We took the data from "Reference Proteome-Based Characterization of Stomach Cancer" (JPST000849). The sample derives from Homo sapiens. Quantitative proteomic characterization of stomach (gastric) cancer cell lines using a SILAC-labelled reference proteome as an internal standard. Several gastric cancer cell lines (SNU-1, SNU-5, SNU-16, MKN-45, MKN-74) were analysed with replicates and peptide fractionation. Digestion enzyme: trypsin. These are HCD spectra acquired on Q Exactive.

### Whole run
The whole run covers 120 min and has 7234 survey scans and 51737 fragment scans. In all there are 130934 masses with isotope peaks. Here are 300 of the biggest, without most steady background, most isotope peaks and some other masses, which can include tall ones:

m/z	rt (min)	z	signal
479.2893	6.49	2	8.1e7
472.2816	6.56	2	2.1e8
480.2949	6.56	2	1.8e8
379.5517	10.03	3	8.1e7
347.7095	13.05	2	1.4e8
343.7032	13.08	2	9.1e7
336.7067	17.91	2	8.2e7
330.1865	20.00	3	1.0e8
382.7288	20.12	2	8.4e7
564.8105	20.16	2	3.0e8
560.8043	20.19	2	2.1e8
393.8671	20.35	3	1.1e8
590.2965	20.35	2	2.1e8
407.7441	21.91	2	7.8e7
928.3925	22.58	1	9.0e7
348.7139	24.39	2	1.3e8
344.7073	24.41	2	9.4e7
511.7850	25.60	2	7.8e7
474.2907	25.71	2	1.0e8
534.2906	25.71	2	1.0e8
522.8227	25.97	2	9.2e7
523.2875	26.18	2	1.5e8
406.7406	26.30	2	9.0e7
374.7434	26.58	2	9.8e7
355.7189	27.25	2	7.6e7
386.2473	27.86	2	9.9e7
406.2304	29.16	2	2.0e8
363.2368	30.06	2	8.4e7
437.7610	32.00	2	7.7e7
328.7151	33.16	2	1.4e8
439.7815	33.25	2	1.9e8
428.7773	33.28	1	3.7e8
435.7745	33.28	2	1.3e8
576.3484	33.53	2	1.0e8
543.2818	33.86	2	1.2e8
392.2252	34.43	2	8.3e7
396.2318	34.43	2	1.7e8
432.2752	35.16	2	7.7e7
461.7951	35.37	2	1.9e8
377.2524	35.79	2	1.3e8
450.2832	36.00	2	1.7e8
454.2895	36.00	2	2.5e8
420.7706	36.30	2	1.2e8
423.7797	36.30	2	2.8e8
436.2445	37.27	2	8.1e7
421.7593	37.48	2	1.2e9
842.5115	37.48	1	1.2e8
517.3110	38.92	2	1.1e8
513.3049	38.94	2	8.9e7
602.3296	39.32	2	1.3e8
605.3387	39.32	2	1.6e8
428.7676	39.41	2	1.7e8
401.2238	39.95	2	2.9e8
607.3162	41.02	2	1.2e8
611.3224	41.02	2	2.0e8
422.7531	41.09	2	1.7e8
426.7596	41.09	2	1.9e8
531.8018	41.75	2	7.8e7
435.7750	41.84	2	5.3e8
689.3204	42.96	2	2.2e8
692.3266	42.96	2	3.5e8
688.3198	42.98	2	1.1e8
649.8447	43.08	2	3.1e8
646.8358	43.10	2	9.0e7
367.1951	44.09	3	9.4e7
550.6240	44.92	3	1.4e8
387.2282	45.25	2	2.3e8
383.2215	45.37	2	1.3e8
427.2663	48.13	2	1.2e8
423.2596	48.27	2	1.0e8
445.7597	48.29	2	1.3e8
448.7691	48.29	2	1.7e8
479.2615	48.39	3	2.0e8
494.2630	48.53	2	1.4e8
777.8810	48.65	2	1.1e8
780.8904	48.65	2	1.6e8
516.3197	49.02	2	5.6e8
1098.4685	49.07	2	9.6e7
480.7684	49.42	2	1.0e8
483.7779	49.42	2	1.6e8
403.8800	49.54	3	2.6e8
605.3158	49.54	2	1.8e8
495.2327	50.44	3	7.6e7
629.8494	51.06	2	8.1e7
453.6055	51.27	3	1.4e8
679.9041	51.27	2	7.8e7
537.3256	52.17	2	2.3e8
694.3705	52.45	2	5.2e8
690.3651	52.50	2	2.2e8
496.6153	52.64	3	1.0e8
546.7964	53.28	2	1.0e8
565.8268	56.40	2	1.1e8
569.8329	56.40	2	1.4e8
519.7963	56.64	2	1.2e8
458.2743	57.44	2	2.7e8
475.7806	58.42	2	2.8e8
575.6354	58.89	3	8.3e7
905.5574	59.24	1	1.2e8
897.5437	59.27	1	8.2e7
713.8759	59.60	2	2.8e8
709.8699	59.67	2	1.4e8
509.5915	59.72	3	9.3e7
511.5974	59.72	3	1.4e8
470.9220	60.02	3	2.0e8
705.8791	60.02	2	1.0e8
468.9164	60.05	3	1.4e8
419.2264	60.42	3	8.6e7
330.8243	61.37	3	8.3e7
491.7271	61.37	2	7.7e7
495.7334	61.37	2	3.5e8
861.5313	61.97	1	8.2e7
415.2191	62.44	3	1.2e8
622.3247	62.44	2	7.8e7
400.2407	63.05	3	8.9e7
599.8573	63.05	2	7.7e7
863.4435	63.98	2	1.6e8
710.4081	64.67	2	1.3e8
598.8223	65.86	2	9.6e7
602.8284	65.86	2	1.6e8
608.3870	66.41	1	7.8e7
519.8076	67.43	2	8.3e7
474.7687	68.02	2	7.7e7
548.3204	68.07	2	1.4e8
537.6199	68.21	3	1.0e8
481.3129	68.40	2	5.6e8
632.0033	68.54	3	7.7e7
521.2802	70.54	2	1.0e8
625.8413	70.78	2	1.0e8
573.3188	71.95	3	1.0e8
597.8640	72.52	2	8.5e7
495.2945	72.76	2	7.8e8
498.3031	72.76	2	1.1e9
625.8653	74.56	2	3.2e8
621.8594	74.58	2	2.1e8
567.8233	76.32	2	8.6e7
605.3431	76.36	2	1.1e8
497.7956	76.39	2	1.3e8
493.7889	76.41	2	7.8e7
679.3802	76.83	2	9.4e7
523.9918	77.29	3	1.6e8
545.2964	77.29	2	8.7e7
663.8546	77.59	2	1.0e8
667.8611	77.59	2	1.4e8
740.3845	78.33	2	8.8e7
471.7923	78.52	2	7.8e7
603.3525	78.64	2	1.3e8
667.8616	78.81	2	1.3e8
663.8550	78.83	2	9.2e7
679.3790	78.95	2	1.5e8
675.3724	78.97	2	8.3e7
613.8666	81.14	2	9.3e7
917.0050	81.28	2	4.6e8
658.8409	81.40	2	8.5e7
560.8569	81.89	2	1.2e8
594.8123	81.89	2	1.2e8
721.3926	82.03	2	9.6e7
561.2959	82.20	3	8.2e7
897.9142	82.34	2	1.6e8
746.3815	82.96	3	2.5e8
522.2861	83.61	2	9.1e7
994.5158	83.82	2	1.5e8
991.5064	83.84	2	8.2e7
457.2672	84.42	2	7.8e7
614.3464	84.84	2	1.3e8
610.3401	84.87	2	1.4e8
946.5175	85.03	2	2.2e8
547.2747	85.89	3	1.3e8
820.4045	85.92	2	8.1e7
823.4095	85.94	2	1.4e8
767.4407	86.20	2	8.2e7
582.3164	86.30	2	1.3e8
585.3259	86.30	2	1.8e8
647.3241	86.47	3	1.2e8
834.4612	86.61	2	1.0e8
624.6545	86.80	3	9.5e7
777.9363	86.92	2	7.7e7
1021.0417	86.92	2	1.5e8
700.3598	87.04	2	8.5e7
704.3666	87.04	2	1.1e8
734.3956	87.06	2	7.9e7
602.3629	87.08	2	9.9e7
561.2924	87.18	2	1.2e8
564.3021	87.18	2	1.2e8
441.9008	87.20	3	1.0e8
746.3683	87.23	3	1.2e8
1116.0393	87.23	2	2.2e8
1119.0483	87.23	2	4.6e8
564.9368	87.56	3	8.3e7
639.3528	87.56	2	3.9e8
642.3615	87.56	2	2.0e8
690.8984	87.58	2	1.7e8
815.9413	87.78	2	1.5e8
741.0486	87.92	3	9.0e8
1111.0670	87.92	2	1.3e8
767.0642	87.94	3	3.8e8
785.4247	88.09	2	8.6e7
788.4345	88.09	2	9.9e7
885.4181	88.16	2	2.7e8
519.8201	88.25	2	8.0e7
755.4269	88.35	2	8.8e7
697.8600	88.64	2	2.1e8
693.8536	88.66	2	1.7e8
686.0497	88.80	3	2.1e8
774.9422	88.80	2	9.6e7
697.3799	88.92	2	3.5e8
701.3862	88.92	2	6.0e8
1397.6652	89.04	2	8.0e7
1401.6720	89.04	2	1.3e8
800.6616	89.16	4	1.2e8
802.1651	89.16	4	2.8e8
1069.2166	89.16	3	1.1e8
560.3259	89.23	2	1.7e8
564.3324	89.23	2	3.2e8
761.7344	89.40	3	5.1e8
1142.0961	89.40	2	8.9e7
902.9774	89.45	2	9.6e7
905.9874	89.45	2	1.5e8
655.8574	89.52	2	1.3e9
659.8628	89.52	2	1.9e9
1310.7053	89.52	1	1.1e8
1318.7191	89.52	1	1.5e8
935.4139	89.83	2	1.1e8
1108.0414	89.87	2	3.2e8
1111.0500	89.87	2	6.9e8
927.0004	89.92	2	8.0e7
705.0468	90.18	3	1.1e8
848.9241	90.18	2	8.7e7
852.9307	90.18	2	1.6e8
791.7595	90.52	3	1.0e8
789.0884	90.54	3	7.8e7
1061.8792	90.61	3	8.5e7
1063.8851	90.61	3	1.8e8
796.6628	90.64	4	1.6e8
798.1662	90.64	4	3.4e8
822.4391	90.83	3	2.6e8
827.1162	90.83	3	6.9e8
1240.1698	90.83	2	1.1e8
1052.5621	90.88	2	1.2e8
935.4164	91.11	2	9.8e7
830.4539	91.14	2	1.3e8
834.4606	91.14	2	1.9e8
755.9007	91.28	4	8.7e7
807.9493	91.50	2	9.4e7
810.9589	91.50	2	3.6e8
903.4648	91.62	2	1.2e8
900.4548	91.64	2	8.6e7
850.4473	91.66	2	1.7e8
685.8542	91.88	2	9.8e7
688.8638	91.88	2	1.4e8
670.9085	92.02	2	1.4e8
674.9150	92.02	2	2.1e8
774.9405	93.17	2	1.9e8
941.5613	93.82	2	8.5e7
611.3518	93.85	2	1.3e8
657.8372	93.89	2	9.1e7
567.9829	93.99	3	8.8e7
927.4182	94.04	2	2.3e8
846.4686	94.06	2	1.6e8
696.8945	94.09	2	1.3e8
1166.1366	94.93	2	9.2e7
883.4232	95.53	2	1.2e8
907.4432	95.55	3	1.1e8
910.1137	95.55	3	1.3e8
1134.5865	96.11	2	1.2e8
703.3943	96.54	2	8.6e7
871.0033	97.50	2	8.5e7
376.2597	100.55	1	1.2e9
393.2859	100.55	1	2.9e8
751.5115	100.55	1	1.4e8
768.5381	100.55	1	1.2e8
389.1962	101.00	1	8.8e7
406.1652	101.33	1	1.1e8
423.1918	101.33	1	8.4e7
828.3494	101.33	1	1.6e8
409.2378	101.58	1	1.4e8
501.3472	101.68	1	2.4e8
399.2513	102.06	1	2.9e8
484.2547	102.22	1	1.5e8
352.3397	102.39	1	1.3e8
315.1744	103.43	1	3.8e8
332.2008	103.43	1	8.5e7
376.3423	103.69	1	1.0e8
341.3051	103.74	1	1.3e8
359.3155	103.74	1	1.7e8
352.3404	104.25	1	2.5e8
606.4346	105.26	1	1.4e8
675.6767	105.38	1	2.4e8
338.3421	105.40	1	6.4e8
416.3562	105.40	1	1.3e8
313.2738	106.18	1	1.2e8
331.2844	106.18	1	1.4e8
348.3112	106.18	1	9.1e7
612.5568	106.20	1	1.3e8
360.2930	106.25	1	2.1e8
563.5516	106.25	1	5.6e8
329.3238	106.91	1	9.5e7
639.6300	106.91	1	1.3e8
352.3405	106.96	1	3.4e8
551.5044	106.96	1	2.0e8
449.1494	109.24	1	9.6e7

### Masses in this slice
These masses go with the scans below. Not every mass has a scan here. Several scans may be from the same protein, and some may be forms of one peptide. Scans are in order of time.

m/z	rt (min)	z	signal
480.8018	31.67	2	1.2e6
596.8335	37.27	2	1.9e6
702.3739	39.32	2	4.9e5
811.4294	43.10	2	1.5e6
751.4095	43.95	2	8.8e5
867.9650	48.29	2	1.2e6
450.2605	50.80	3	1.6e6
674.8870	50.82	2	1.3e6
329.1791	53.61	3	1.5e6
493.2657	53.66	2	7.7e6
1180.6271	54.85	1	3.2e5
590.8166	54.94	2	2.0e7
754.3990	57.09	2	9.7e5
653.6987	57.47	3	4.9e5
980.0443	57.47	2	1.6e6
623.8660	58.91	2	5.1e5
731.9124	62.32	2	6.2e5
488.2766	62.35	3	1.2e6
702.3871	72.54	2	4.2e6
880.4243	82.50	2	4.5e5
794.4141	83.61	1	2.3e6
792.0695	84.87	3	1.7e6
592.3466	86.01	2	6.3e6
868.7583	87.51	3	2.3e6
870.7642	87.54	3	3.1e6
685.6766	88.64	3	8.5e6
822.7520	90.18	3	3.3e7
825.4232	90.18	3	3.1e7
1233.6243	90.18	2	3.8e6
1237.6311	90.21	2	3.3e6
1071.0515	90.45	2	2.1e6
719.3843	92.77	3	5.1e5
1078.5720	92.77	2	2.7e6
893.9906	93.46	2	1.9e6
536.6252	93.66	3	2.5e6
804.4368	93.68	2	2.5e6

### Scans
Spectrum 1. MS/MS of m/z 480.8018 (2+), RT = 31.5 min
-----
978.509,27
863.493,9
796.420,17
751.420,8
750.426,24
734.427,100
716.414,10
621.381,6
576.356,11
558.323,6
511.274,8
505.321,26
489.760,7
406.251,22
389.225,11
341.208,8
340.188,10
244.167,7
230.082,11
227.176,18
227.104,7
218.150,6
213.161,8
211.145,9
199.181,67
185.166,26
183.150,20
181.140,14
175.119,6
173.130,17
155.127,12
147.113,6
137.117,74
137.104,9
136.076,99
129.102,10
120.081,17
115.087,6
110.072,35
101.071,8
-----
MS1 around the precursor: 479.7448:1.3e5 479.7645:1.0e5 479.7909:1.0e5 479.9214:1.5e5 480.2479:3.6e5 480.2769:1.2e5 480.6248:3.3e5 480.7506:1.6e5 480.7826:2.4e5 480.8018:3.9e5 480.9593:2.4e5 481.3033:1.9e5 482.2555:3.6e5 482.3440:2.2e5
Identified fragments: 101.071 imm(Q), 181.140 y1, 199.181 a2, 227.176 b2, 389.225 y3-17, 406.251 y3, 505.321 y4, 576.356 y5, 716.414 y7-18, 734.427 y7
Peptide candidates:
#1 LIGTAVPQR[Label:13C(6)], 0.99
From: Microtubule-associated protein RP/EB family member 3 (MAPRE3, Q9UPY8)

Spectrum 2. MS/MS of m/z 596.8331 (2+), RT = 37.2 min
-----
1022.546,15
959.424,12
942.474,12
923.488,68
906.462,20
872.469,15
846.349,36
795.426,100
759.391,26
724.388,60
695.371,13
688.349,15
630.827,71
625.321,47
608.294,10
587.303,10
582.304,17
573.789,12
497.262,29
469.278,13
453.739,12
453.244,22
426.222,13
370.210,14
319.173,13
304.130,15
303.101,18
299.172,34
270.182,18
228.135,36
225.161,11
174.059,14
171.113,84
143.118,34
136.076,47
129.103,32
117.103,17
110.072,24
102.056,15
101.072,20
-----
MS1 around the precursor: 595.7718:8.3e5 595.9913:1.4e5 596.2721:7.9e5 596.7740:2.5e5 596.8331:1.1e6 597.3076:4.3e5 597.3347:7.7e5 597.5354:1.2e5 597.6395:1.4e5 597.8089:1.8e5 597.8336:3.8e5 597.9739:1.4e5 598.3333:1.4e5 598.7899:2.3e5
Identified fragments: 101.072 imm(Q), 143.118 a2, 171.113 b2, 228.135 VQ internal, 270.182 b3, 299.172 AVQ internal, 370.210 AVQA internal, 426.222 y3, 469.278 b5, 497.262 y4, 608.294 y5-17, 625.321 y5, 724.388 y6, 795.426 y7, 906.462 y8-17, 923.488 y8, 1022.546 y9
Peptide candidates:
#1 VAVQAVQAMNR[Label:13C(6)], 0.99
From: Guanylate kinase (GUK1, Q16774)

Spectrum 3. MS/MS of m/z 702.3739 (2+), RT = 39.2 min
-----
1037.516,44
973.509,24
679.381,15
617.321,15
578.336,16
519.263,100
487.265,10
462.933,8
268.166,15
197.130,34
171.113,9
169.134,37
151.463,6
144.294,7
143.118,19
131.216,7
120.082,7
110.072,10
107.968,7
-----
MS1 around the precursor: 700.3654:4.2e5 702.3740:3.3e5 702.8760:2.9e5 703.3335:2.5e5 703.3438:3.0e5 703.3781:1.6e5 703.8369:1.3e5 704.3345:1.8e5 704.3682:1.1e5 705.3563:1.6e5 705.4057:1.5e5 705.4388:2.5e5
Identified fragments: 143.118 a2, 169.134 VP-28 internal, 171.113 b2, 197.130 VP internal, 268.166 b3, 487.265 y10-64^2, 519.263 y10^2, 578.336 b6, 617.321 y12^2, 679.381 y7, 1037.516 y10
Peptide candidates:
#1 AVPVPNM[Oxidation]TPSGVGR[Label:13C(6)], 0.85
#2 other, 0.15
From: Pyridoxal-dependent decarboxylase domain-containing protein 1 (PDXDC1, Q6P996)

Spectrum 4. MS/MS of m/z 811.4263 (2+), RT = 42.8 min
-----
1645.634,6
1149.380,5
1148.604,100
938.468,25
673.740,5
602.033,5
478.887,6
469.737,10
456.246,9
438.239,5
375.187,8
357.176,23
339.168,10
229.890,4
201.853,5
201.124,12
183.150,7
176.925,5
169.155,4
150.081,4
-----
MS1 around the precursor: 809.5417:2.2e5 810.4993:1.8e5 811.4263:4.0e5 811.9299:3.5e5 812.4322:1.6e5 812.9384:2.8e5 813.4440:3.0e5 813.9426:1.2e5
Identified fragments: 201.124 b2, 357.176 b4-18, 375.187 b4, 456.246 b5-18, 469.737 y10^2, 938.468 y10, 1148.604 y12
Peptide candidates:
#1 VTSSVPLPSGSTSSPGR[Label:13C(6)], 0.85
#2 other, 0.15
From: Sorting nexin-17 (SNX17, Q15036)

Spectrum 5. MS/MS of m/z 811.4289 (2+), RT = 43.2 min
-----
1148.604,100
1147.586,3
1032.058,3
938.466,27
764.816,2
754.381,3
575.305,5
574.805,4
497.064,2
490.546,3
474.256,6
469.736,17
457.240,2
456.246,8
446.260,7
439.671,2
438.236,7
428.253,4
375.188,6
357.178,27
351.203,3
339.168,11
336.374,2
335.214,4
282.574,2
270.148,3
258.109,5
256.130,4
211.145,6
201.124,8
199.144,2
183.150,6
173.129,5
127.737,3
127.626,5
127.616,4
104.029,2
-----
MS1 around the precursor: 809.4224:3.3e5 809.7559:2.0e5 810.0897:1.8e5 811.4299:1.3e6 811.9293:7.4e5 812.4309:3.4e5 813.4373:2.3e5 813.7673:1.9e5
Same precursor as scan 4 and at about the same time. Shared peaks include scan 4's b2, b4, y10, y10^2 and y12.
Identified fragments: 173.129 a2, 183.150 PL-28 internal, 201.124 b2, 211.145 PL internal, 270.148 b3-18, 335.214 y3, 357.178 b4-18, 375.188 b4, 446.260 a5, 456.246 b5-18, 469.736 y10^2, 474.256 b5, 574.805 y12^2, 575.305 y12^2 isotope, 754.381 y8, 938.466 y10, 1148.604 y12
Peptide candidates:
#1 VTSSVPLPSGSTSSPGR[Label:13C(6)], 0.90
From: Sorting nexin-17 (SNX17, Q15036)

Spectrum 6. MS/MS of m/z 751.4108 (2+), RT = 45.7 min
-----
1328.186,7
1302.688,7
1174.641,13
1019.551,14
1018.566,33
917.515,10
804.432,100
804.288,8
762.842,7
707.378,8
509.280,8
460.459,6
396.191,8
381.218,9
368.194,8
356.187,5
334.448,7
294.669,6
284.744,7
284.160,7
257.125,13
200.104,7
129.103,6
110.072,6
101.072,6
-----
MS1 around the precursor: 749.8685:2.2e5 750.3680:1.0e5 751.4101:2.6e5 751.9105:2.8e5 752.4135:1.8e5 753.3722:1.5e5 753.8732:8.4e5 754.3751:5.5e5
Identified fragments: 101.072 imm(Q), 200.104 b2, 257.125 b3, 509.280 y5, 707.378 y7, 804.432 y8, 917.515 y9, 1018.566 y10, 1174.641 y12
Peptide candidates:
#1 AQGAGVTLPPTPSGSR[Label:13C(6)], 0.99
From: Pyridoxal-dependent decarboxylase domain-containing protein 1 (PDXDC1, Q6P996)

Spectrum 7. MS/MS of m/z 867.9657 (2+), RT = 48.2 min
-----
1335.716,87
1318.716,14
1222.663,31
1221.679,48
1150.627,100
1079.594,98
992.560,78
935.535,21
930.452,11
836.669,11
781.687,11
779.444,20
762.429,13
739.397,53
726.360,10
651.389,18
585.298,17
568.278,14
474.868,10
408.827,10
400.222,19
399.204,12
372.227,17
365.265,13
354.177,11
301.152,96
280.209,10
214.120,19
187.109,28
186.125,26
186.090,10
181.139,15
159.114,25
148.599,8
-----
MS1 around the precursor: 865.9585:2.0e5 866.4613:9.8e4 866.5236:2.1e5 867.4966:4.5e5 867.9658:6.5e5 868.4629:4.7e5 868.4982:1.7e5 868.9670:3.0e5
Identified fragments: 159.114 a2, 181.139 y1, 186.090 NA internal, 186.125 VN-28 internal, 187.109 b2, 214.120 VN internal, 280.209 y2, 301.152 b3, 372.227 a4, 400.222 b4, 568.278 b6-17, 585.298 b6, 651.389 y6, 762.429 y7-17, 779.444 y7, 935.535 y9, 992.560 y10, 1079.594 y11, 1150.627 y12, 1221.679 y13, 1335.716 y14
Peptide candidates:
#1 SVNVNAASGGVQNSGIVR[Label:13C(6)], 0.99
From: Protein NEDD1 (NEDD1, Q8NHV4)

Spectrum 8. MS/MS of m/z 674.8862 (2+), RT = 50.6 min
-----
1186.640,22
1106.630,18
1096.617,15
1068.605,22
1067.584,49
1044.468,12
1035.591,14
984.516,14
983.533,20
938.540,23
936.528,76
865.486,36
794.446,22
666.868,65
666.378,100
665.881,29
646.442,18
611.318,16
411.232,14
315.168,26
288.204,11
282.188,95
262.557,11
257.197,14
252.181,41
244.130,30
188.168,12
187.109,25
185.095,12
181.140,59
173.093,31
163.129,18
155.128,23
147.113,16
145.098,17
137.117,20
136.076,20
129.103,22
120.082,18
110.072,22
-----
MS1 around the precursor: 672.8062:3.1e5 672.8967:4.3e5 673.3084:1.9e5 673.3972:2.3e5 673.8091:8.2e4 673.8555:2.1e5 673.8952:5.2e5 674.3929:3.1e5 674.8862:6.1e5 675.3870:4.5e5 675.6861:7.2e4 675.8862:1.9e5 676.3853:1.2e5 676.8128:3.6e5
Identified fragments: 136.076 imm(Y), 163.129 y1-18, 181.140 y1, 282.188 y2, 411.232 y3, 646.442 b6, 665.881 parent-18^2, 666.378 parent-17^2, 938.540 b8, 1067.584 b9, 1186.640 y10
Peptide candidates:
#1 R[Label:13C(6)]ISGLIYEETR[Label:13C(6)], 0.99
From: Histone H4 (H4C1, P62805)

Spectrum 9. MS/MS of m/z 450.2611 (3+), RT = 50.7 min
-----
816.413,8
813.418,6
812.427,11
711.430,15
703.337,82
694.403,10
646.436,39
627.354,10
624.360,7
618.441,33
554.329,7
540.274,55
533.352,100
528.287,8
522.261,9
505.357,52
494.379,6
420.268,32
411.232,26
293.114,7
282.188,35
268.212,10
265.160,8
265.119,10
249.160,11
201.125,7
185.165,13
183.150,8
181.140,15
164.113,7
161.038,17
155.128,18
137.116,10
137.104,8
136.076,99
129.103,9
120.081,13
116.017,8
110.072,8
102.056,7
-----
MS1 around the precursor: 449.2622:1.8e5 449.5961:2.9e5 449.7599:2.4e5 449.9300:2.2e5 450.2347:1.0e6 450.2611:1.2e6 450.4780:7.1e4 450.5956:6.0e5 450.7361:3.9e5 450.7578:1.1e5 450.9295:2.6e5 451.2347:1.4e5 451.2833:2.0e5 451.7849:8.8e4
The same neutral mass as scan 8, in a different charge state and at about the same time. Recurring here: scan 8's b6, y1, y2 and y3.
Identified fragments: 102.056 imm(E), 136.076 imm(Y), 164.113 y1-17, 181.140 y1, 201.125 IS internal, 265.119 YE-28 internal, 265.160 y2-17, 282.188 y2, 293.114 YE internal, 411.232 y3, 420.268 b4, 505.357 a5, 522.261 y4-18, 533.352 b5, 540.274 y4, 618.441 a6, 646.436 b6, 703.337 y5
Peptide candidates:
#1 R[Label:13C(6)]ISGLIYEETR[Label:13C(6)], 0.99
From: Histone H4 (H4C1, P62805)

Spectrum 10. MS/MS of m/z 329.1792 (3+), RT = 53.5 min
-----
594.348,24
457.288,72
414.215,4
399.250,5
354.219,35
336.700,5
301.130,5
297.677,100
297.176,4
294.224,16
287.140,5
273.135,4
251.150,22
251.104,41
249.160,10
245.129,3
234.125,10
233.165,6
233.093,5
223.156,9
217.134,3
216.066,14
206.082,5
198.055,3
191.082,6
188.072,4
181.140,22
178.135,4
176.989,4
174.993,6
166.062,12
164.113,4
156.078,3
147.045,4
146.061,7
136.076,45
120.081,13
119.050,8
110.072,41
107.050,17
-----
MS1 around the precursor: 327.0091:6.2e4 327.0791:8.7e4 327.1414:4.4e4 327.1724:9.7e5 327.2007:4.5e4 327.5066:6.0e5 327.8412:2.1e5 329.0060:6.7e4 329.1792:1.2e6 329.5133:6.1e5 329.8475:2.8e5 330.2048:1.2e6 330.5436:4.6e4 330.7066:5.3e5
Identified fragments: 110.072 imm(H), 136.076 imm(Y), 164.113 y1-17, 181.140 y1, 223.156 LH-28 internal, 251.104 a2, 251.150 LH internal, 273.135 HY-28 internal, 294.224 y2, 297.677 y4^2, 301.130 HY internal, 354.219 y5^2, 414.215 YLH internal, 457.288 y3, 594.348 y4
Peptide candidates:
#1 DYLHYIR[Label:13C(6)], 0.99
From: Small ribosomal subunit protein uS17 (RPS11, P62280)

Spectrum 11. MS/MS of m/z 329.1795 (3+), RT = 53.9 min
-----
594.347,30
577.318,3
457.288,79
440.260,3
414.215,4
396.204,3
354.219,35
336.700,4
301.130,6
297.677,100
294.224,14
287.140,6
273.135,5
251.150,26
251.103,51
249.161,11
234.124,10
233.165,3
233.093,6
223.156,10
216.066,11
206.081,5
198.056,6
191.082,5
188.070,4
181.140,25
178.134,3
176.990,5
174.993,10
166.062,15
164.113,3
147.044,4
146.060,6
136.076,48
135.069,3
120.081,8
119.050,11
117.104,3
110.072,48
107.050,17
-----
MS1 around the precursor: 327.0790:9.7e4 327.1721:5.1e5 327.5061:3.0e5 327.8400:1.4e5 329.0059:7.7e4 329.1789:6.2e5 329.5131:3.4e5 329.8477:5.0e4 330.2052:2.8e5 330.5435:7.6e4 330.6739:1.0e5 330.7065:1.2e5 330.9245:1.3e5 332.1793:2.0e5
The same precursor as scan 10 and at about the same time. Shared peaks include that scan's y1, y2, y3, y4, y4^2 and y5^2.
Identified fragments: 110.072 imm(H), 136.076 imm(Y), 164.113 y1-17, 181.140 y1, 223.156 LH-28 internal, 251.103 a2, 251.150 LH internal, 273.135 HY-28 internal, 294.224 y2, 297.677 y4^2, 301.130 HY internal, 354.219 y5^2, 414.215 YLH internal, 440.260 y3-17, 457.288 y3, 577.318 y4-17, 594.347 y4
Peptide candidates:
#1 DYLHYIR[Label:13C(6)], 0.99
From: Small ribosomal subunit protein uS17 (RPS11, P62280)

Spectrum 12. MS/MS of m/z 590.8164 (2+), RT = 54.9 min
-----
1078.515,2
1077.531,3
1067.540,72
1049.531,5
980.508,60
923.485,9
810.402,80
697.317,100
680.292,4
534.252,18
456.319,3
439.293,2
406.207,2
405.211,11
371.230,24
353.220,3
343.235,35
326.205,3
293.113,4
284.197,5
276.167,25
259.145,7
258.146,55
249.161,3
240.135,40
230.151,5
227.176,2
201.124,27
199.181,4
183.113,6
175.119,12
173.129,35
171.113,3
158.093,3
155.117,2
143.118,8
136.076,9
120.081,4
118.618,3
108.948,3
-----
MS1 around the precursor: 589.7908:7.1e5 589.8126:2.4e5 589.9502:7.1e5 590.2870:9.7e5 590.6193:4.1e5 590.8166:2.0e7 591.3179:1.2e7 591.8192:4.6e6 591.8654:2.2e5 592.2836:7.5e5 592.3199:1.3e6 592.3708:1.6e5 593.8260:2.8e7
Identified fragments: 136.076 imm(Y), 143.118 GL-28 internal, 158.093 y1-17, 171.113 GL internal, 173.129 a2, 175.119 y1, 183.113 b2-18, 199.181 LI-28 internal, 201.124 b2, 227.176 LI internal, 230.151 a3, 240.135 b3-18, 258.146 b3, 276.167 y2, 284.197 GLI internal, 293.113 YE internal, 343.235 a4, 353.220 b4-18, 371.230 b4, 405.211 y3, 534.252 y4, 680.292 y5-17, 697.317 y5, 810.402 y6, 923.485 y7, 980.508 y8, 1049.531 y9-18, 1067.540 y9
Peptide candidates:
#1 ISGLIYEETR, 0.99
From: Histone H4 (H4C1, P62805)

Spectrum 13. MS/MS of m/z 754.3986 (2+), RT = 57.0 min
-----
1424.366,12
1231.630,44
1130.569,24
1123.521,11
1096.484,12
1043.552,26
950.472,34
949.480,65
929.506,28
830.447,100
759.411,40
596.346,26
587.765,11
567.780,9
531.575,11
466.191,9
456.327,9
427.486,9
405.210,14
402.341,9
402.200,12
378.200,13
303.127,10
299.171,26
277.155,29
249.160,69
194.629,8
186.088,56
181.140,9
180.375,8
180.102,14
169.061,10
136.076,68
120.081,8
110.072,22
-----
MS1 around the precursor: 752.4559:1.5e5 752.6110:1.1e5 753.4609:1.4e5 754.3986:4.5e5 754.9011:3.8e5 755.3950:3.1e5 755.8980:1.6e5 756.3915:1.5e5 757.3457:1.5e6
Identified fragments: 136.076 imm(Y), 181.140 y1, 249.160 a2, 277.155 b2, 303.127 TSN internal, 378.200 b3, 402.200 TSNV internal, 596.346 y6, 759.411 y7, 830.447 y8, 929.506 y9, 1043.552 y10, 1130.569 y11, 1231.630 y12
Peptide candidates:
#1 YLTSNVAYGSTGIR[Label:13C(6)], 0.99
From: Pantothenate kinase 2, mitochondrial (PANK2, Q9BZ23) (or a close relative)

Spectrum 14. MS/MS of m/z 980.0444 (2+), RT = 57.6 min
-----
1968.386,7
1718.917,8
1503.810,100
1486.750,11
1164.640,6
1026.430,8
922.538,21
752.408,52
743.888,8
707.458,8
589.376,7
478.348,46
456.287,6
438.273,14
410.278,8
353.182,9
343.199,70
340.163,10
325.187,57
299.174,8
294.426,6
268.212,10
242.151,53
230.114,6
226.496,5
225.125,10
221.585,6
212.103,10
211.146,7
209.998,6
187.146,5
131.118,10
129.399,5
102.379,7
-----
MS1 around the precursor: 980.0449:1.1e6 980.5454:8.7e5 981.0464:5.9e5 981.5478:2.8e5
Identified fragments: 211.146 LP internal, 212.103 PN internal, 225.125 b2-17, 230.114 QT internal, 242.151 b2, 268.212 y2, 325.187 b3-18, 340.163 PNQ internal, 343.199 b3, 438.273 b4-18, 456.287 b4, 478.348 y4, 589.376 y5-17, 707.458 y6, 743.888 y13-17^2, 752.408 y13^2, 922.538 y8, 1164.640 y10, 1503.810 y13
Peptide candidates:
#1 IQTLPNQNQSQTQPLLK[Label:13C(6)15N(2)], 0.99
From: Cell division cycle and apoptosis regulator protein 1 (CCAR1, Q8IX12)

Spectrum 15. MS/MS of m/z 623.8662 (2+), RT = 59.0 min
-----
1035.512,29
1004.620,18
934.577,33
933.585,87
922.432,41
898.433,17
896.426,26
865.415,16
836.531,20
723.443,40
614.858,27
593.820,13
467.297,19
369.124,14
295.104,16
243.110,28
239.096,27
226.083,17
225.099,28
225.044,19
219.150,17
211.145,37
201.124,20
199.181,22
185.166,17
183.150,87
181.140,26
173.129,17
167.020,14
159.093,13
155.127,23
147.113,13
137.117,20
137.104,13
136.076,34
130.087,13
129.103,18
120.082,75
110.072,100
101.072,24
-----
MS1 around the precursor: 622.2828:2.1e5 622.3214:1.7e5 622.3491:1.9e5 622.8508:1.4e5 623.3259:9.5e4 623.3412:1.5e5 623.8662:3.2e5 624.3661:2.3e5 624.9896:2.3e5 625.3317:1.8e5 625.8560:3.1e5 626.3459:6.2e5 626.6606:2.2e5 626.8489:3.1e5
Identified fragments: 101.072 a1, 181.140 y1, 225.099 b2-18, 226.083 b2-17, 243.110 b2, 467.297 y8^2, 614.858 parent-18^2, 723.443 y6, 836.531 y7, 933.585 y8, 1004.620 y9
Peptide candidates:
#1 QNAPLTSIQIR[Label:13C(6)], 0.99
From: Protein NEDD1 (NEDD1, Q8NHV4)

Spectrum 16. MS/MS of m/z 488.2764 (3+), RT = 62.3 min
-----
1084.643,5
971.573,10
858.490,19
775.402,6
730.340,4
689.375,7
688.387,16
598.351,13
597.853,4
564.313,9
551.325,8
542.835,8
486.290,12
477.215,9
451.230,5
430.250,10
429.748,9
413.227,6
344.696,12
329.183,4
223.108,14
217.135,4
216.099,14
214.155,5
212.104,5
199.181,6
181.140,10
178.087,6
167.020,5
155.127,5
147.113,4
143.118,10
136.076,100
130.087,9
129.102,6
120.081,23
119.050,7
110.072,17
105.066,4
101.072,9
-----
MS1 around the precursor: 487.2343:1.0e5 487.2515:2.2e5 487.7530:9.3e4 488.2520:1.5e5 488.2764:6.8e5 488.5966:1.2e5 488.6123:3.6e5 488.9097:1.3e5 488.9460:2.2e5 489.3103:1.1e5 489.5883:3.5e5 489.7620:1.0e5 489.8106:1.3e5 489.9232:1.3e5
Identified fragments: 101.072 imm(Q), 110.072 imm(H), 136.076 imm(Y), 181.140 y1, 216.099 SQ internal, 223.108 a2, 329.183 SQL internal, 344.696 y5^2, 429.748 y7^2, 430.250 y7^2 isotope, 486.290 y8^2, 542.835 y9^2, 551.325 y4, 597.853 y10-18^2, 598.351 y10-17^2, 688.387 y5, 858.490 y7, 971.573 y8
Peptide candidates:
#1 YSQLLGLHEQLR[Label:13C(6)], 0.99
From: Sorting nexin-17 (SNX17, Q15036)

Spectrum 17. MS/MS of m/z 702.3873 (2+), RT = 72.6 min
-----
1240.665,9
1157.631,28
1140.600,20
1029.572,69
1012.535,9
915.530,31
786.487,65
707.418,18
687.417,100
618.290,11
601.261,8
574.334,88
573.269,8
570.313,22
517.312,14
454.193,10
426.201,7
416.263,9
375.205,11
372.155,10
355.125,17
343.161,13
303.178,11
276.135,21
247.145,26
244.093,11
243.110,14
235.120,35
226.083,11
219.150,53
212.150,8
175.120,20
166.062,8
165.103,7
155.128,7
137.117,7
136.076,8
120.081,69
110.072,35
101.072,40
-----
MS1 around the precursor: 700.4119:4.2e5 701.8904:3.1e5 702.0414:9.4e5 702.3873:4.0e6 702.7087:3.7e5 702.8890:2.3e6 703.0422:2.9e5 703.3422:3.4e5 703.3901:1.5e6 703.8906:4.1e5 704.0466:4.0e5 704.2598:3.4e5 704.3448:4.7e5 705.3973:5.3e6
Identified fragments: 101.072 imm(Q), 120.081 imm(F), 175.120 y1, 219.150 a2, 226.083 NE-18 internal, 243.110 QN internal, 244.093 NE internal, 247.145 b2, 276.135 FQ internal, 303.178 y2, 343.161 NEV internal, 372.155 QNE internal, 375.205 b3, 416.263 y3, 517.312 y4, 570.313 y10-18^2, 574.334 y5, 601.261 b5-17, 618.290 b5, 687.417 y6, 786.487 y7, 915.530 y8, 1029.572 y9, 1140.600 y10-17, 1157.631 y10
Peptide candidates:
#1 VFQNEVLGTLQR, 0.99
From: Translation initiation factor eIF2B subunit epsilon (EIF2B5, Q13144)

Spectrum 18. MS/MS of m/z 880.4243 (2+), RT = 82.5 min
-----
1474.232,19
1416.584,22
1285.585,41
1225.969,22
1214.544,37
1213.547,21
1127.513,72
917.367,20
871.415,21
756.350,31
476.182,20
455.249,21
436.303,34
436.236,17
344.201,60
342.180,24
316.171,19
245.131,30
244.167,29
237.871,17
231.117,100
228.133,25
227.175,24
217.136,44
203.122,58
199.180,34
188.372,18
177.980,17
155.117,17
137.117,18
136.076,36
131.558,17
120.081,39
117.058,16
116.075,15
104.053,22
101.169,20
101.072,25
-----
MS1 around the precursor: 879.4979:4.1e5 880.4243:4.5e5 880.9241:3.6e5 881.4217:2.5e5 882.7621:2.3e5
Identified fragments: 104.053 imm(M), 136.076 imm(Y), 137.117 y1-18, 203.122 a2, 217.136 ML-28 internal, 231.117 b2, 245.131 ML internal, 344.201 b3, 455.249 y3, 756.350 y13-18^2, 871.415 parent-18^2, 1127.513 y9, 1214.544 y10, 1285.585 y11
Peptide candidates:
#1 VMLMASPSMEDLYHK[Label:13C(6)15N(2)], 0.85
#2 other, 0.15
From: Cell division cycle and apoptosis regulator protein 1 (CCAR1, Q8IX12)

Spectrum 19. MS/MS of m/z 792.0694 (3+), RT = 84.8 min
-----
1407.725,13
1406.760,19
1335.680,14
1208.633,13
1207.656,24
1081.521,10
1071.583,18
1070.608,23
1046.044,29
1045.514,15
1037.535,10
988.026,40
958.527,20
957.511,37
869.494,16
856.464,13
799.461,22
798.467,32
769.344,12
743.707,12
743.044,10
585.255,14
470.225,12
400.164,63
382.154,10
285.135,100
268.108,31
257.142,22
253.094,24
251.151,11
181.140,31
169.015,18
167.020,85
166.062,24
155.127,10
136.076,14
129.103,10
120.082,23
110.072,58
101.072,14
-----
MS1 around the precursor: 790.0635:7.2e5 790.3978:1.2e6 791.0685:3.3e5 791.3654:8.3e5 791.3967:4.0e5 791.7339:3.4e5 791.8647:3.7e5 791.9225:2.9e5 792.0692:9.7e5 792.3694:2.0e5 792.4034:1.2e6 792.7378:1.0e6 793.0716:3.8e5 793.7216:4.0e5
Identified fragments: 101.072 imm(Q), 110.072 imm(H), 120.082 imm(F), 181.140 y1, 251.151 HL internal, 253.094 HD internal, 257.142 a2, 285.135 b2, 382.154 b3-18, 400.164 b3, 470.225 PDSAV internal, 743.044 y20^3, 856.464 y7, 957.511 y8, 988.026 y18^2, 1070.608 y9, 1207.656 y10, 1406.760 y12
Peptide candidates:
#1 FHDPDSAVVAQHLTNTVFVDR[Label:13C(6)], 0.90
From: Serine/arginine-rich splicing factor 11 (SRSF11, Q05519)

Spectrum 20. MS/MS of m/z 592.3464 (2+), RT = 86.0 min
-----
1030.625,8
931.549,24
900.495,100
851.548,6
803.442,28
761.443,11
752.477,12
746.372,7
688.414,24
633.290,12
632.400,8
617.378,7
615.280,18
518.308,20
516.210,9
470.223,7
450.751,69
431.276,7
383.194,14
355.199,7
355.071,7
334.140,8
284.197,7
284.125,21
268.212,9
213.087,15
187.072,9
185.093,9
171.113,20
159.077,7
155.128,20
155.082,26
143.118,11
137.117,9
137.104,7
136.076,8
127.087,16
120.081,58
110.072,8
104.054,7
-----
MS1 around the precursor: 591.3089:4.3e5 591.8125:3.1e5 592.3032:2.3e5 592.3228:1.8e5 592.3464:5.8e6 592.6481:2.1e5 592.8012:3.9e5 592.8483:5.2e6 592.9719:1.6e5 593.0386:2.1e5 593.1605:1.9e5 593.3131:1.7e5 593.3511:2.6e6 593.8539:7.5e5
Identified fragments: 136.076 imm(Y), 137.117 y1-18, 143.118 a2, 155.128 y1, 159.077 DA-28 internal, 171.113 b2, 185.093 PD-28 internal, 187.072 DA internal, 213.087 PD internal, 268.212 y2, 284.125 PDA internal, 284.197 b3, 383.194 GIPD internal, 431.276 y3, 450.751 y8^2, 470.223 PDAVS internal, 518.308 y4, 617.378 y5, 633.290 PDAVSY internal, 688.414 y6, 803.442 y7, 900.495 y8
Peptide candidates:
#1 LGIPDAVSYIK[Label:13C(6)15N(2)], 0.99
From: E3 UFM1-protein ligase 1 (UFL1, O94874)

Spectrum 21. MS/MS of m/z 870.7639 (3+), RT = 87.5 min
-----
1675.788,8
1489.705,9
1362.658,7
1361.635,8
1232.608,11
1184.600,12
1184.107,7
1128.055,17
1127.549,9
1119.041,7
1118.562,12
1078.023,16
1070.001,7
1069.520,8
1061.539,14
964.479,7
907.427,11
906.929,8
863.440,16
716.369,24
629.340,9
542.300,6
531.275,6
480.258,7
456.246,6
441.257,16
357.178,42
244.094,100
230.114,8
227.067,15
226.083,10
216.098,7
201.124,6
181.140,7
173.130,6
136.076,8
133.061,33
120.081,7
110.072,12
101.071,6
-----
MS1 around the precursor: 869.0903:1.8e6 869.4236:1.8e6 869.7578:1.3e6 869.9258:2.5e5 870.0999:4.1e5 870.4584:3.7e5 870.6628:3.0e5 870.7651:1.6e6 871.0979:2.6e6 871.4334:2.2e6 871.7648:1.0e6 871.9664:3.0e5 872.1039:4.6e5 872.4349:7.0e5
Identified fragments: 101.071 imm(Q), 110.072 imm(H), 120.081 imm(F), 136.076 imm(Y), 173.130 VT-28 internal, 181.140 y1, 201.124 VT internal, 216.098 a2, 226.083 b2-18, 227.067 b2-17, 230.114 TQ internal, 244.094 b2, 357.178 b3, 441.257 y3, 456.246 b4, 480.258 TQLH internal, 531.275 y9^2, 542.300 y4, 629.340 y5, 716.369 y6, 863.440 y7, 906.929 y15^2, 907.427 y15^2 isotope, 964.479 y8, 1061.539 y9, 1069.520 y18-17^2, 1078.023 y18^2, 1118.562 y10, 1119.041 y19-17^2, 1127.549 y19^2, 1128.055 y19^2 isotope, 1184.107 y20^2, 1184.600 y20^2 isotope, 1232.608 y11, 1361.635 y12, 1489.705 y13, 1675.788 y14
Peptide candidates:
#1 DQLVTQLHWQENGPTFSSTPYR[Label:13C(6)], 0.99
From: Guanine nucleotide-exchange factor SEC12 (PREB, Q9HCU5)

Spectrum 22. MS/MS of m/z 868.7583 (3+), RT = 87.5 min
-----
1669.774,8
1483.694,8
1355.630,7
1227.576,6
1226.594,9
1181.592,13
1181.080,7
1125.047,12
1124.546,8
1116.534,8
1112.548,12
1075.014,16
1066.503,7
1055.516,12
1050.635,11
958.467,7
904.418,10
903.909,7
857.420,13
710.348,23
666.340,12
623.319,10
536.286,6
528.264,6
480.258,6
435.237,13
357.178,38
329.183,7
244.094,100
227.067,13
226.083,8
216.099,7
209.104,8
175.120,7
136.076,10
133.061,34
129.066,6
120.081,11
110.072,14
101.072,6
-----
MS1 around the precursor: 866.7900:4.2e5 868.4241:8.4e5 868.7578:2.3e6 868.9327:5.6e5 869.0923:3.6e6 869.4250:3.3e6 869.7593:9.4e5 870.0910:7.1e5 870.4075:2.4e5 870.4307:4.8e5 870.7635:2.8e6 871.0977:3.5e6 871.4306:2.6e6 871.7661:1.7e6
Against scan 21, the neutral mass is about 6.02 Da lighter. Recurring here: scan 21's b2 and b3. Moved by the same mass: scan 21's y1 to 175.120, y3 to 435.237, y4 to 536.286, y5 to 623.319, y6 to 710.348.
Identified fragments: 101.072 imm(Q), 110.072 imm(H), 120.081 imm(F), 136.076 imm(Y), 175.120 y1, 216.099 a2, 226.083 b2-18, 227.067 b2-17, 244.094 b2, 329.183 a3, 357.178 b3, 435.237 y3, 480.258 TQLH internal, 528.264 y9^2, 536.286 y4, 623.319 y5, 710.348 y6, 857.420 y7, 903.909 y15^2, 904.418 y15^2 isotope, 958.467 y8, 1055.516 y9, 1066.503 y18-17^2, 1075.014 y18^2, 1112.548 y10, 1124.546 y19^2, 1125.047 b20-18^2, 1181.080 y20^2, 1181.592 y20^2 isotope, 1226.594 y11, 1355.630 y12, 1483.694 y13, 1669.774 y14
Peptide candidates:
#1 DQLVTQLHWQENGPTFSSTPYR, 0.99
From: Guanine nucleotide-exchange factor SEC12 (PREB, Q9HCU5)

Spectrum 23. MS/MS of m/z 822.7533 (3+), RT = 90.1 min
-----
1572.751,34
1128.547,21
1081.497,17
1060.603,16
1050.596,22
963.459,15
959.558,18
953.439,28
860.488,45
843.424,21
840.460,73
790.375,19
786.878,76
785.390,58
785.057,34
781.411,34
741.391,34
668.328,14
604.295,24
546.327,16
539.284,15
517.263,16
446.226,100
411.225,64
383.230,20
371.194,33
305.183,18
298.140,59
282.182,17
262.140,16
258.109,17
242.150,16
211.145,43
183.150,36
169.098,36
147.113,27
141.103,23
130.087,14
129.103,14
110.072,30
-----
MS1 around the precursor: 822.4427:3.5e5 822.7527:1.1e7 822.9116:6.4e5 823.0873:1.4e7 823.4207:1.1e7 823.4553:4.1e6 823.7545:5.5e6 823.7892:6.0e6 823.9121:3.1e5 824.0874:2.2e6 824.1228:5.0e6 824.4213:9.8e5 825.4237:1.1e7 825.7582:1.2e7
Identified fragments: 110.072 imm(H), 129.103 y1-18, 130.087 y1-17, 141.103 PA-28 internal, 147.113 y1, 169.098 PA internal, 183.150 a2, 211.145 b2, 242.150 LQ internal, 258.109 QE internal, 262.140 y2, 282.182 b3, 298.140 PAE internal, 371.194 ELQ internal, 383.230 a4, 411.225 b4, 446.226 y4, 517.263 y5, 539.284 PAELQ internal, 604.295 y6, 668.328 PAELQE internal, 781.411 b7, 785.057 y21^3, 785.390 y21^3 isotope, 786.878 y14^2, 790.375 y7, 843.424 y15^2, 953.439 y8, 963.459 y17-17^2, 1081.497 y9, 1128.547 y20^2, 1572.751 y14
Peptide candidates:
#1 LPAELQELPGLSHQYWSAPSDK, 0.99
From: DNA repair nuclease/redox regulator APEX1 (APEX1, P27695)
Likely also present: VALRGEDVPLTEQTVSQVLQSAK (3+, m/z 823.45): 305.183 y3, 546.327 y5, 741.391 b7, 840.460 b8, 860.488 y8, 959.558 y9, 1050.596 b10, 1060.603 y10

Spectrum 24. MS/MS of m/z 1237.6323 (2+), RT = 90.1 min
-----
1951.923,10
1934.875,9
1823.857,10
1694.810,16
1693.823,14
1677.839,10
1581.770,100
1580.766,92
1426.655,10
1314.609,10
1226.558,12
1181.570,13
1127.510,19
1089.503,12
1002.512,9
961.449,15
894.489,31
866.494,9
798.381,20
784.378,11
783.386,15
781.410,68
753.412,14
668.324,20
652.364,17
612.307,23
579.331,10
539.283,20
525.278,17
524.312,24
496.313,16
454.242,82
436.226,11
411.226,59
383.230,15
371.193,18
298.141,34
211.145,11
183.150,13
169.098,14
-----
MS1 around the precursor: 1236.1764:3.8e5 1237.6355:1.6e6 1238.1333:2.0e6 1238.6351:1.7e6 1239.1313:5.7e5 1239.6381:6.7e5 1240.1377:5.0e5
Compared with scan 23, this peptide measures about 8.01 Da heavier. Shared peaks include that scan's b2, b4 and b7. Shifted by that mass: scan 23's y4 to 454.242, y5 to 525.278, y6 to 612.307, y7 to 798.381, y8 to 961.449.
Identified fragments: 169.098 PA internal, 183.150 a2, 211.145 b2, 298.141 PAE internal, 371.193 ELQ internal, 383.230 a4, 411.226 b4, 436.226 y4-18, 454.242 y4, 496.313 a5, 524.312 b5, 525.278 y5, 539.283 PAELQ internal, 612.307 y6, 652.364 b6, 668.324 PAELQE internal, 753.412 a7, 781.410 b7, 798.381 y7, 866.494 a8, 894.489 b8, 961.449 y8, 1002.512 b18-17^2, 1089.503 y9, 1226.558 y10, 1580.766 y14, 1581.770 y14 isotope, 1693.823 y15
Peptide candidates:
#1 LPAELQELPGLSHQYWSAPSDK[Label:13C(6)15N(2)], 0.99
From: DNA repair nuclease/redox regulator APEX1 (APEX1, P27695)

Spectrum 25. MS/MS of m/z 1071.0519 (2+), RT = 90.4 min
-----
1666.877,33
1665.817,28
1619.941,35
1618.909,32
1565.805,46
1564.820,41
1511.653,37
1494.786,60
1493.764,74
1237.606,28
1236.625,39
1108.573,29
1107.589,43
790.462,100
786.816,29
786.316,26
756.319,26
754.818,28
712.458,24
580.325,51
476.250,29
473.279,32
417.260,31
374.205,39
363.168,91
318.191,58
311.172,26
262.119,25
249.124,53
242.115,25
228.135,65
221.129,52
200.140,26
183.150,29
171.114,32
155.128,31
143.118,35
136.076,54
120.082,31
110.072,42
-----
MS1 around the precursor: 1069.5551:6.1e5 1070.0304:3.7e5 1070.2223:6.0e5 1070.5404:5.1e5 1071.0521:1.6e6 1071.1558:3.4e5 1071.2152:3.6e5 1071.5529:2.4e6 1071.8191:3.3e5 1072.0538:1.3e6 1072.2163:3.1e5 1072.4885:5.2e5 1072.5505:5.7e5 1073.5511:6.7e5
Identified fragments: 120.082 imm(F), 136.076 imm(Y), 155.128 y1, 200.140 NL-28 internal, 221.129 a2, 228.135 NL internal, 249.124 b2, 262.119 FN internal, 318.191 y2, 363.168 b3, 417.260 y3, 473.279 PIYV internal, 476.250 b4, 580.325 y4, 790.462 y6, 1107.589 y9, 1236.625 y10, 1493.764 y13, 1564.820 y14
Peptide candidates:
#1 TFNLTAGSLESTEPIYVYK[Label:13C(6)15N(2)], 0.99
From: Pyridoxal-dependent decarboxylase domain-containing protein 1 (PDXDC1, Q6P996)

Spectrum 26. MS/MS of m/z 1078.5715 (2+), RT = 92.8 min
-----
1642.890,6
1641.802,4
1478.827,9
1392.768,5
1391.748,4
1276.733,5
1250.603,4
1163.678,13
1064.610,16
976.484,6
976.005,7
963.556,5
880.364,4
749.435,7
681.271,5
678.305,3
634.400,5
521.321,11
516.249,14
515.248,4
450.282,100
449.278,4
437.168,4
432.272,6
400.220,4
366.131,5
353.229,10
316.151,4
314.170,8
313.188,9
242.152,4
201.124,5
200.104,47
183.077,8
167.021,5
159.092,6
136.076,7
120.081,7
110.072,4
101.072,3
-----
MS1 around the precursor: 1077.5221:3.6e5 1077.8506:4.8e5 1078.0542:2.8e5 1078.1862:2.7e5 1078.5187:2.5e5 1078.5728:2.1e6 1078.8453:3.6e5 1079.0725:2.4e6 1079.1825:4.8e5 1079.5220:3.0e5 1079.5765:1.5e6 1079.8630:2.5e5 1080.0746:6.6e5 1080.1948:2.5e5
Identified fragments: 101.072 imm(Q), 136.076 imm(Y), 183.077 b2-17, 200.104 b2, 201.124 LS internal, 242.152 QL internal, 313.188 b3, 316.151 LSD internal, 353.229 y3, 366.131 SDY internal, 400.220 b4, 432.272 y4-18, 450.282 y4, 515.248 b5, 521.321 y5, 634.400 y6, 678.305 b6, 749.435 y7, 880.364 b8, 963.556 y9, 1064.610 y10, 1163.678 y11, 1478.827 y14
Peptide candidates:
#1 AQLSDYSDIVTTLDLAPPTK[Label:13C(6)15N(2)], 0.99
From: Double-strand-break repair protein rad21 homolog (RAD21, O60216)

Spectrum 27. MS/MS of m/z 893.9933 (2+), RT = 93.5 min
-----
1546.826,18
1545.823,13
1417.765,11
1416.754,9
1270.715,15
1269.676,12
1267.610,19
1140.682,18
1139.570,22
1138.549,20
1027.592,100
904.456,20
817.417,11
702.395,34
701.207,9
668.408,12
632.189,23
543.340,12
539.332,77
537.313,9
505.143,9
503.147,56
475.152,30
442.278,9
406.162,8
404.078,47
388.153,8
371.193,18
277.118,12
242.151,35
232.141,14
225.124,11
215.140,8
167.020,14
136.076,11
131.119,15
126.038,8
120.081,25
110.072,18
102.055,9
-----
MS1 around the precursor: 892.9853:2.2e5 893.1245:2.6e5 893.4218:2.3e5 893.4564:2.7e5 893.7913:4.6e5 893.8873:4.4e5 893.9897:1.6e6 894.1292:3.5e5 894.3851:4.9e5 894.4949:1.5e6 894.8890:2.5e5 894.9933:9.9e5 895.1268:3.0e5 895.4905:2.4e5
Identified fragments: 102.055 imm(E), 120.081 imm(F), 136.076 imm(Y), 225.124 b2-17, 242.151 b2, 371.193 b3, 388.153 EFE-18 internal, 406.162 EFE internal, 668.408 y6, 1027.592 y9, 1140.682 y10, 1545.823 y13, 1546.826 y13 isotope
Peptide candidates:
#1 LQEFELPYVSVTSLR[Label:13C(6)], 0.80
#2 other, 0.20
From: Sorting nexin-17 (SNX17, Q15036), if the peptide is right

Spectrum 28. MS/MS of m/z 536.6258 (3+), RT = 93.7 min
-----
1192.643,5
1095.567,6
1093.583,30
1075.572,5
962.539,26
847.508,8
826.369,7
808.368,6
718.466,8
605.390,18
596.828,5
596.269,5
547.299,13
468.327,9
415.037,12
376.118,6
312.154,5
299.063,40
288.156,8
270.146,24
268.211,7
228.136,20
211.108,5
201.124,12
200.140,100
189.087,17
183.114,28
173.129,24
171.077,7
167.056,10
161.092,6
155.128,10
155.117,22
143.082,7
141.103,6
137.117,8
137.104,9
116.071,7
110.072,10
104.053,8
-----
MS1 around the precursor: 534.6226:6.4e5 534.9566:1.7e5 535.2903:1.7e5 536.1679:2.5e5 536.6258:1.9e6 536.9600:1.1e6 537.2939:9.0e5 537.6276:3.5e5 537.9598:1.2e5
Identified fragments: 104.053 imm(M), 110.072 imm(H), 137.117 y1-18, 155.128 y1, 161.092 ST-28 internal, 171.077 ST-18 internal, 173.129 LS-28 internal, 183.114 LS-18 internal, 189.087 ST internal, 200.140 a2, 201.124 LS internal, 211.108 b2-17, 228.136 b2, 268.211 y2, 270.146 STV-18 internal, 288.156 STV internal, 376.118 MDE internal, 468.327 y4, 547.299 y9^2, 596.828 y10^2, 605.390 y5, 718.466 y6, 847.508 y7, 962.539 y8, 1075.572 y9-18, 1093.583 y9, 1192.643 y10
Peptide candidates:
#1 NLSTVMDEIHTVLK[Label:13C(6)15N(2)], 0.99
From: Cell division cycle and apoptosis regulator protein 1 (CCAR1, Q8IX12)

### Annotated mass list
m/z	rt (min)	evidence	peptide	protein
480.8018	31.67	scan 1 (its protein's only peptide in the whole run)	LIGTAVPQR[Label:13C(6)]	MAPRE3 (rests on one peptide)
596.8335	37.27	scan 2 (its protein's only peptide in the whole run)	VAVQAVQAMNR[Label:13C(6)]	GUK1 (rests on one peptide)
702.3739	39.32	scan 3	AVPVPNM[Oxidation]TPSGVGR[Label:13C(6)]	PDXDC1
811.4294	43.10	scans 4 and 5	VTSSVPLPSGSTSSPGR[Label:13C(6)]	SNX17
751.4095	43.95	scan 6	AQGAGVTLPPTPSGSR[Label:13C(6)]	PDXDC1
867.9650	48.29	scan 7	SVNVNAASGGVQNSGIVR[Label:13C(6)]	NEDD1
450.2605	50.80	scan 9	R[Label:13C(6)]ISGLIYEETR[Label:13C(6)]	H4C1
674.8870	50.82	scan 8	R[Label:13C(6)]ISGLIYEETR[Label:13C(6)]	H4C1
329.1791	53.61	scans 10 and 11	DYLHYIR[Label:13C(6)]	RPS11
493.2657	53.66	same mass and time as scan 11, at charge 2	DYLHYIR[Label:13C(6)]	RPS11
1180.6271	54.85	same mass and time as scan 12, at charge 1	ISGLIYEETR	H4C1
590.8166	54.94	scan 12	ISGLIYEETR	H4C1
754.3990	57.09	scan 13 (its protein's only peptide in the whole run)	YLTSNVAYGSTGIR[Label:13C(6)]	PANK2 (or a close relative) (rests on one peptide)
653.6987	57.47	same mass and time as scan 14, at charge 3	IQTLPNQNQSQTQPLLK[Label:13C(6)15N(2)]	CCAR1
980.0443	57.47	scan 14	IQTLPNQNQSQTQPLLK[Label:13C(6)15N(2)]	CCAR1
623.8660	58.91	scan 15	QNAPLTSIQIR[Label:13C(6)]	NEDD1
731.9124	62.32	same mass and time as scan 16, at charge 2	YSQLLGLHEQLR[Label:13C(6)]	SNX17
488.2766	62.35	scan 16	YSQLLGLHEQLR[Label:13C(6)]	SNX17
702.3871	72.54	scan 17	VFQNEVLGTLQR	EIF2B5
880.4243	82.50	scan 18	VMLMASPSMEDLYHK[Label:13C(6)15N(2)]	CCAR1
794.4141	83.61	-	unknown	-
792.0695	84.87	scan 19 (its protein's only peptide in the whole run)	FHDPDSAVVAQHLTNTVFVDR[Label:13C(6)]	SRSF11 (rests on one peptide)
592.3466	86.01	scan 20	LGIPDAVSYIK[Label:13C(6)15N(2)]	UFL1
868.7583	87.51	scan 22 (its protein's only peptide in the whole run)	DQLVTQLHWQENGPTFSSTPYR	PREB (rests on one peptide)
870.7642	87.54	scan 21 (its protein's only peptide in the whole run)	DQLVTQLHWQENGPTFSSTPYR[Label:13C(6)]	PREB (rests on one peptide)
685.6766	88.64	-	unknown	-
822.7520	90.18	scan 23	LPAELQELPGLSHQYWSAPSDK	APEX1
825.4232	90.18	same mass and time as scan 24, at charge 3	LPAELQELPGLSHQYWSAPSDK[Label:13C(6)15N(2)]	APEX1
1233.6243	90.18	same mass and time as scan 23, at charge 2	LPAELQELPGLSHQYWSAPSDK	APEX1
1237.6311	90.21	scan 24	LPAELQELPGLSHQYWSAPSDK[Label:13C(6)15N(2)]	APEX1
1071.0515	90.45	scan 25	TFNLTAGSLESTEPIYVYK[Label:13C(6)15N(2)]	PDXDC1
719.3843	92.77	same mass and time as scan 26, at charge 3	AQLSDYSDIVTTLDLAPPTK[Label:13C(6)15N(2)]	RAD21
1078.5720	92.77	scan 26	AQLSDYSDIVTTLDLAPPTK[Label:13C(6)15N(2)]	RAD21
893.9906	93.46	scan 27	LQEFELPYVSVTSLR[Label:13C(6)] (uncertain)	SNX17, if the peptide is right
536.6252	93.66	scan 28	NLSTVMDEIHTVLK[Label:13C(6)15N(2)]	CCAR1
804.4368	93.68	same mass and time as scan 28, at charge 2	NLSTVMDEIHTVLK[Label:13C(6)15N(2)]	CCAR1

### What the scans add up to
- Scans 3, 6 and 25: 3 peptides of Pyridoxal-dependent decarboxylase domain-containing protein 1 (PDXDC1, Q6P996). These scans cover residues 407-420 and 662-696 of its 788 residues.
- Scans 4, 5 and 16: 2 peptides of Sorting nexin-17 (SNX17, Q15036). These scans cover residues 37-48 and 323-339 of its 470 residues. Scan 27 may belong here too.
- Scans 7 and 15: 2 peptides of Protein NEDD1 (NEDD1, Q8NHV4). These scans cover residues 325-342 and 580-590 of its 660 residues.
- Scans 8, 9 and 12: 2 peptides of Histone H4 (H4C1, P62805). These scans cover residues 46-56 of its 103 residues.
- Scans 14, 18 and 28: 3 peptides of Cell division cycle and apoptosis regulator protein 1 (CCAR1, Q8IX12). These scans cover residues 205-221, 449-463 and 1117-1130 of its 1150 residues.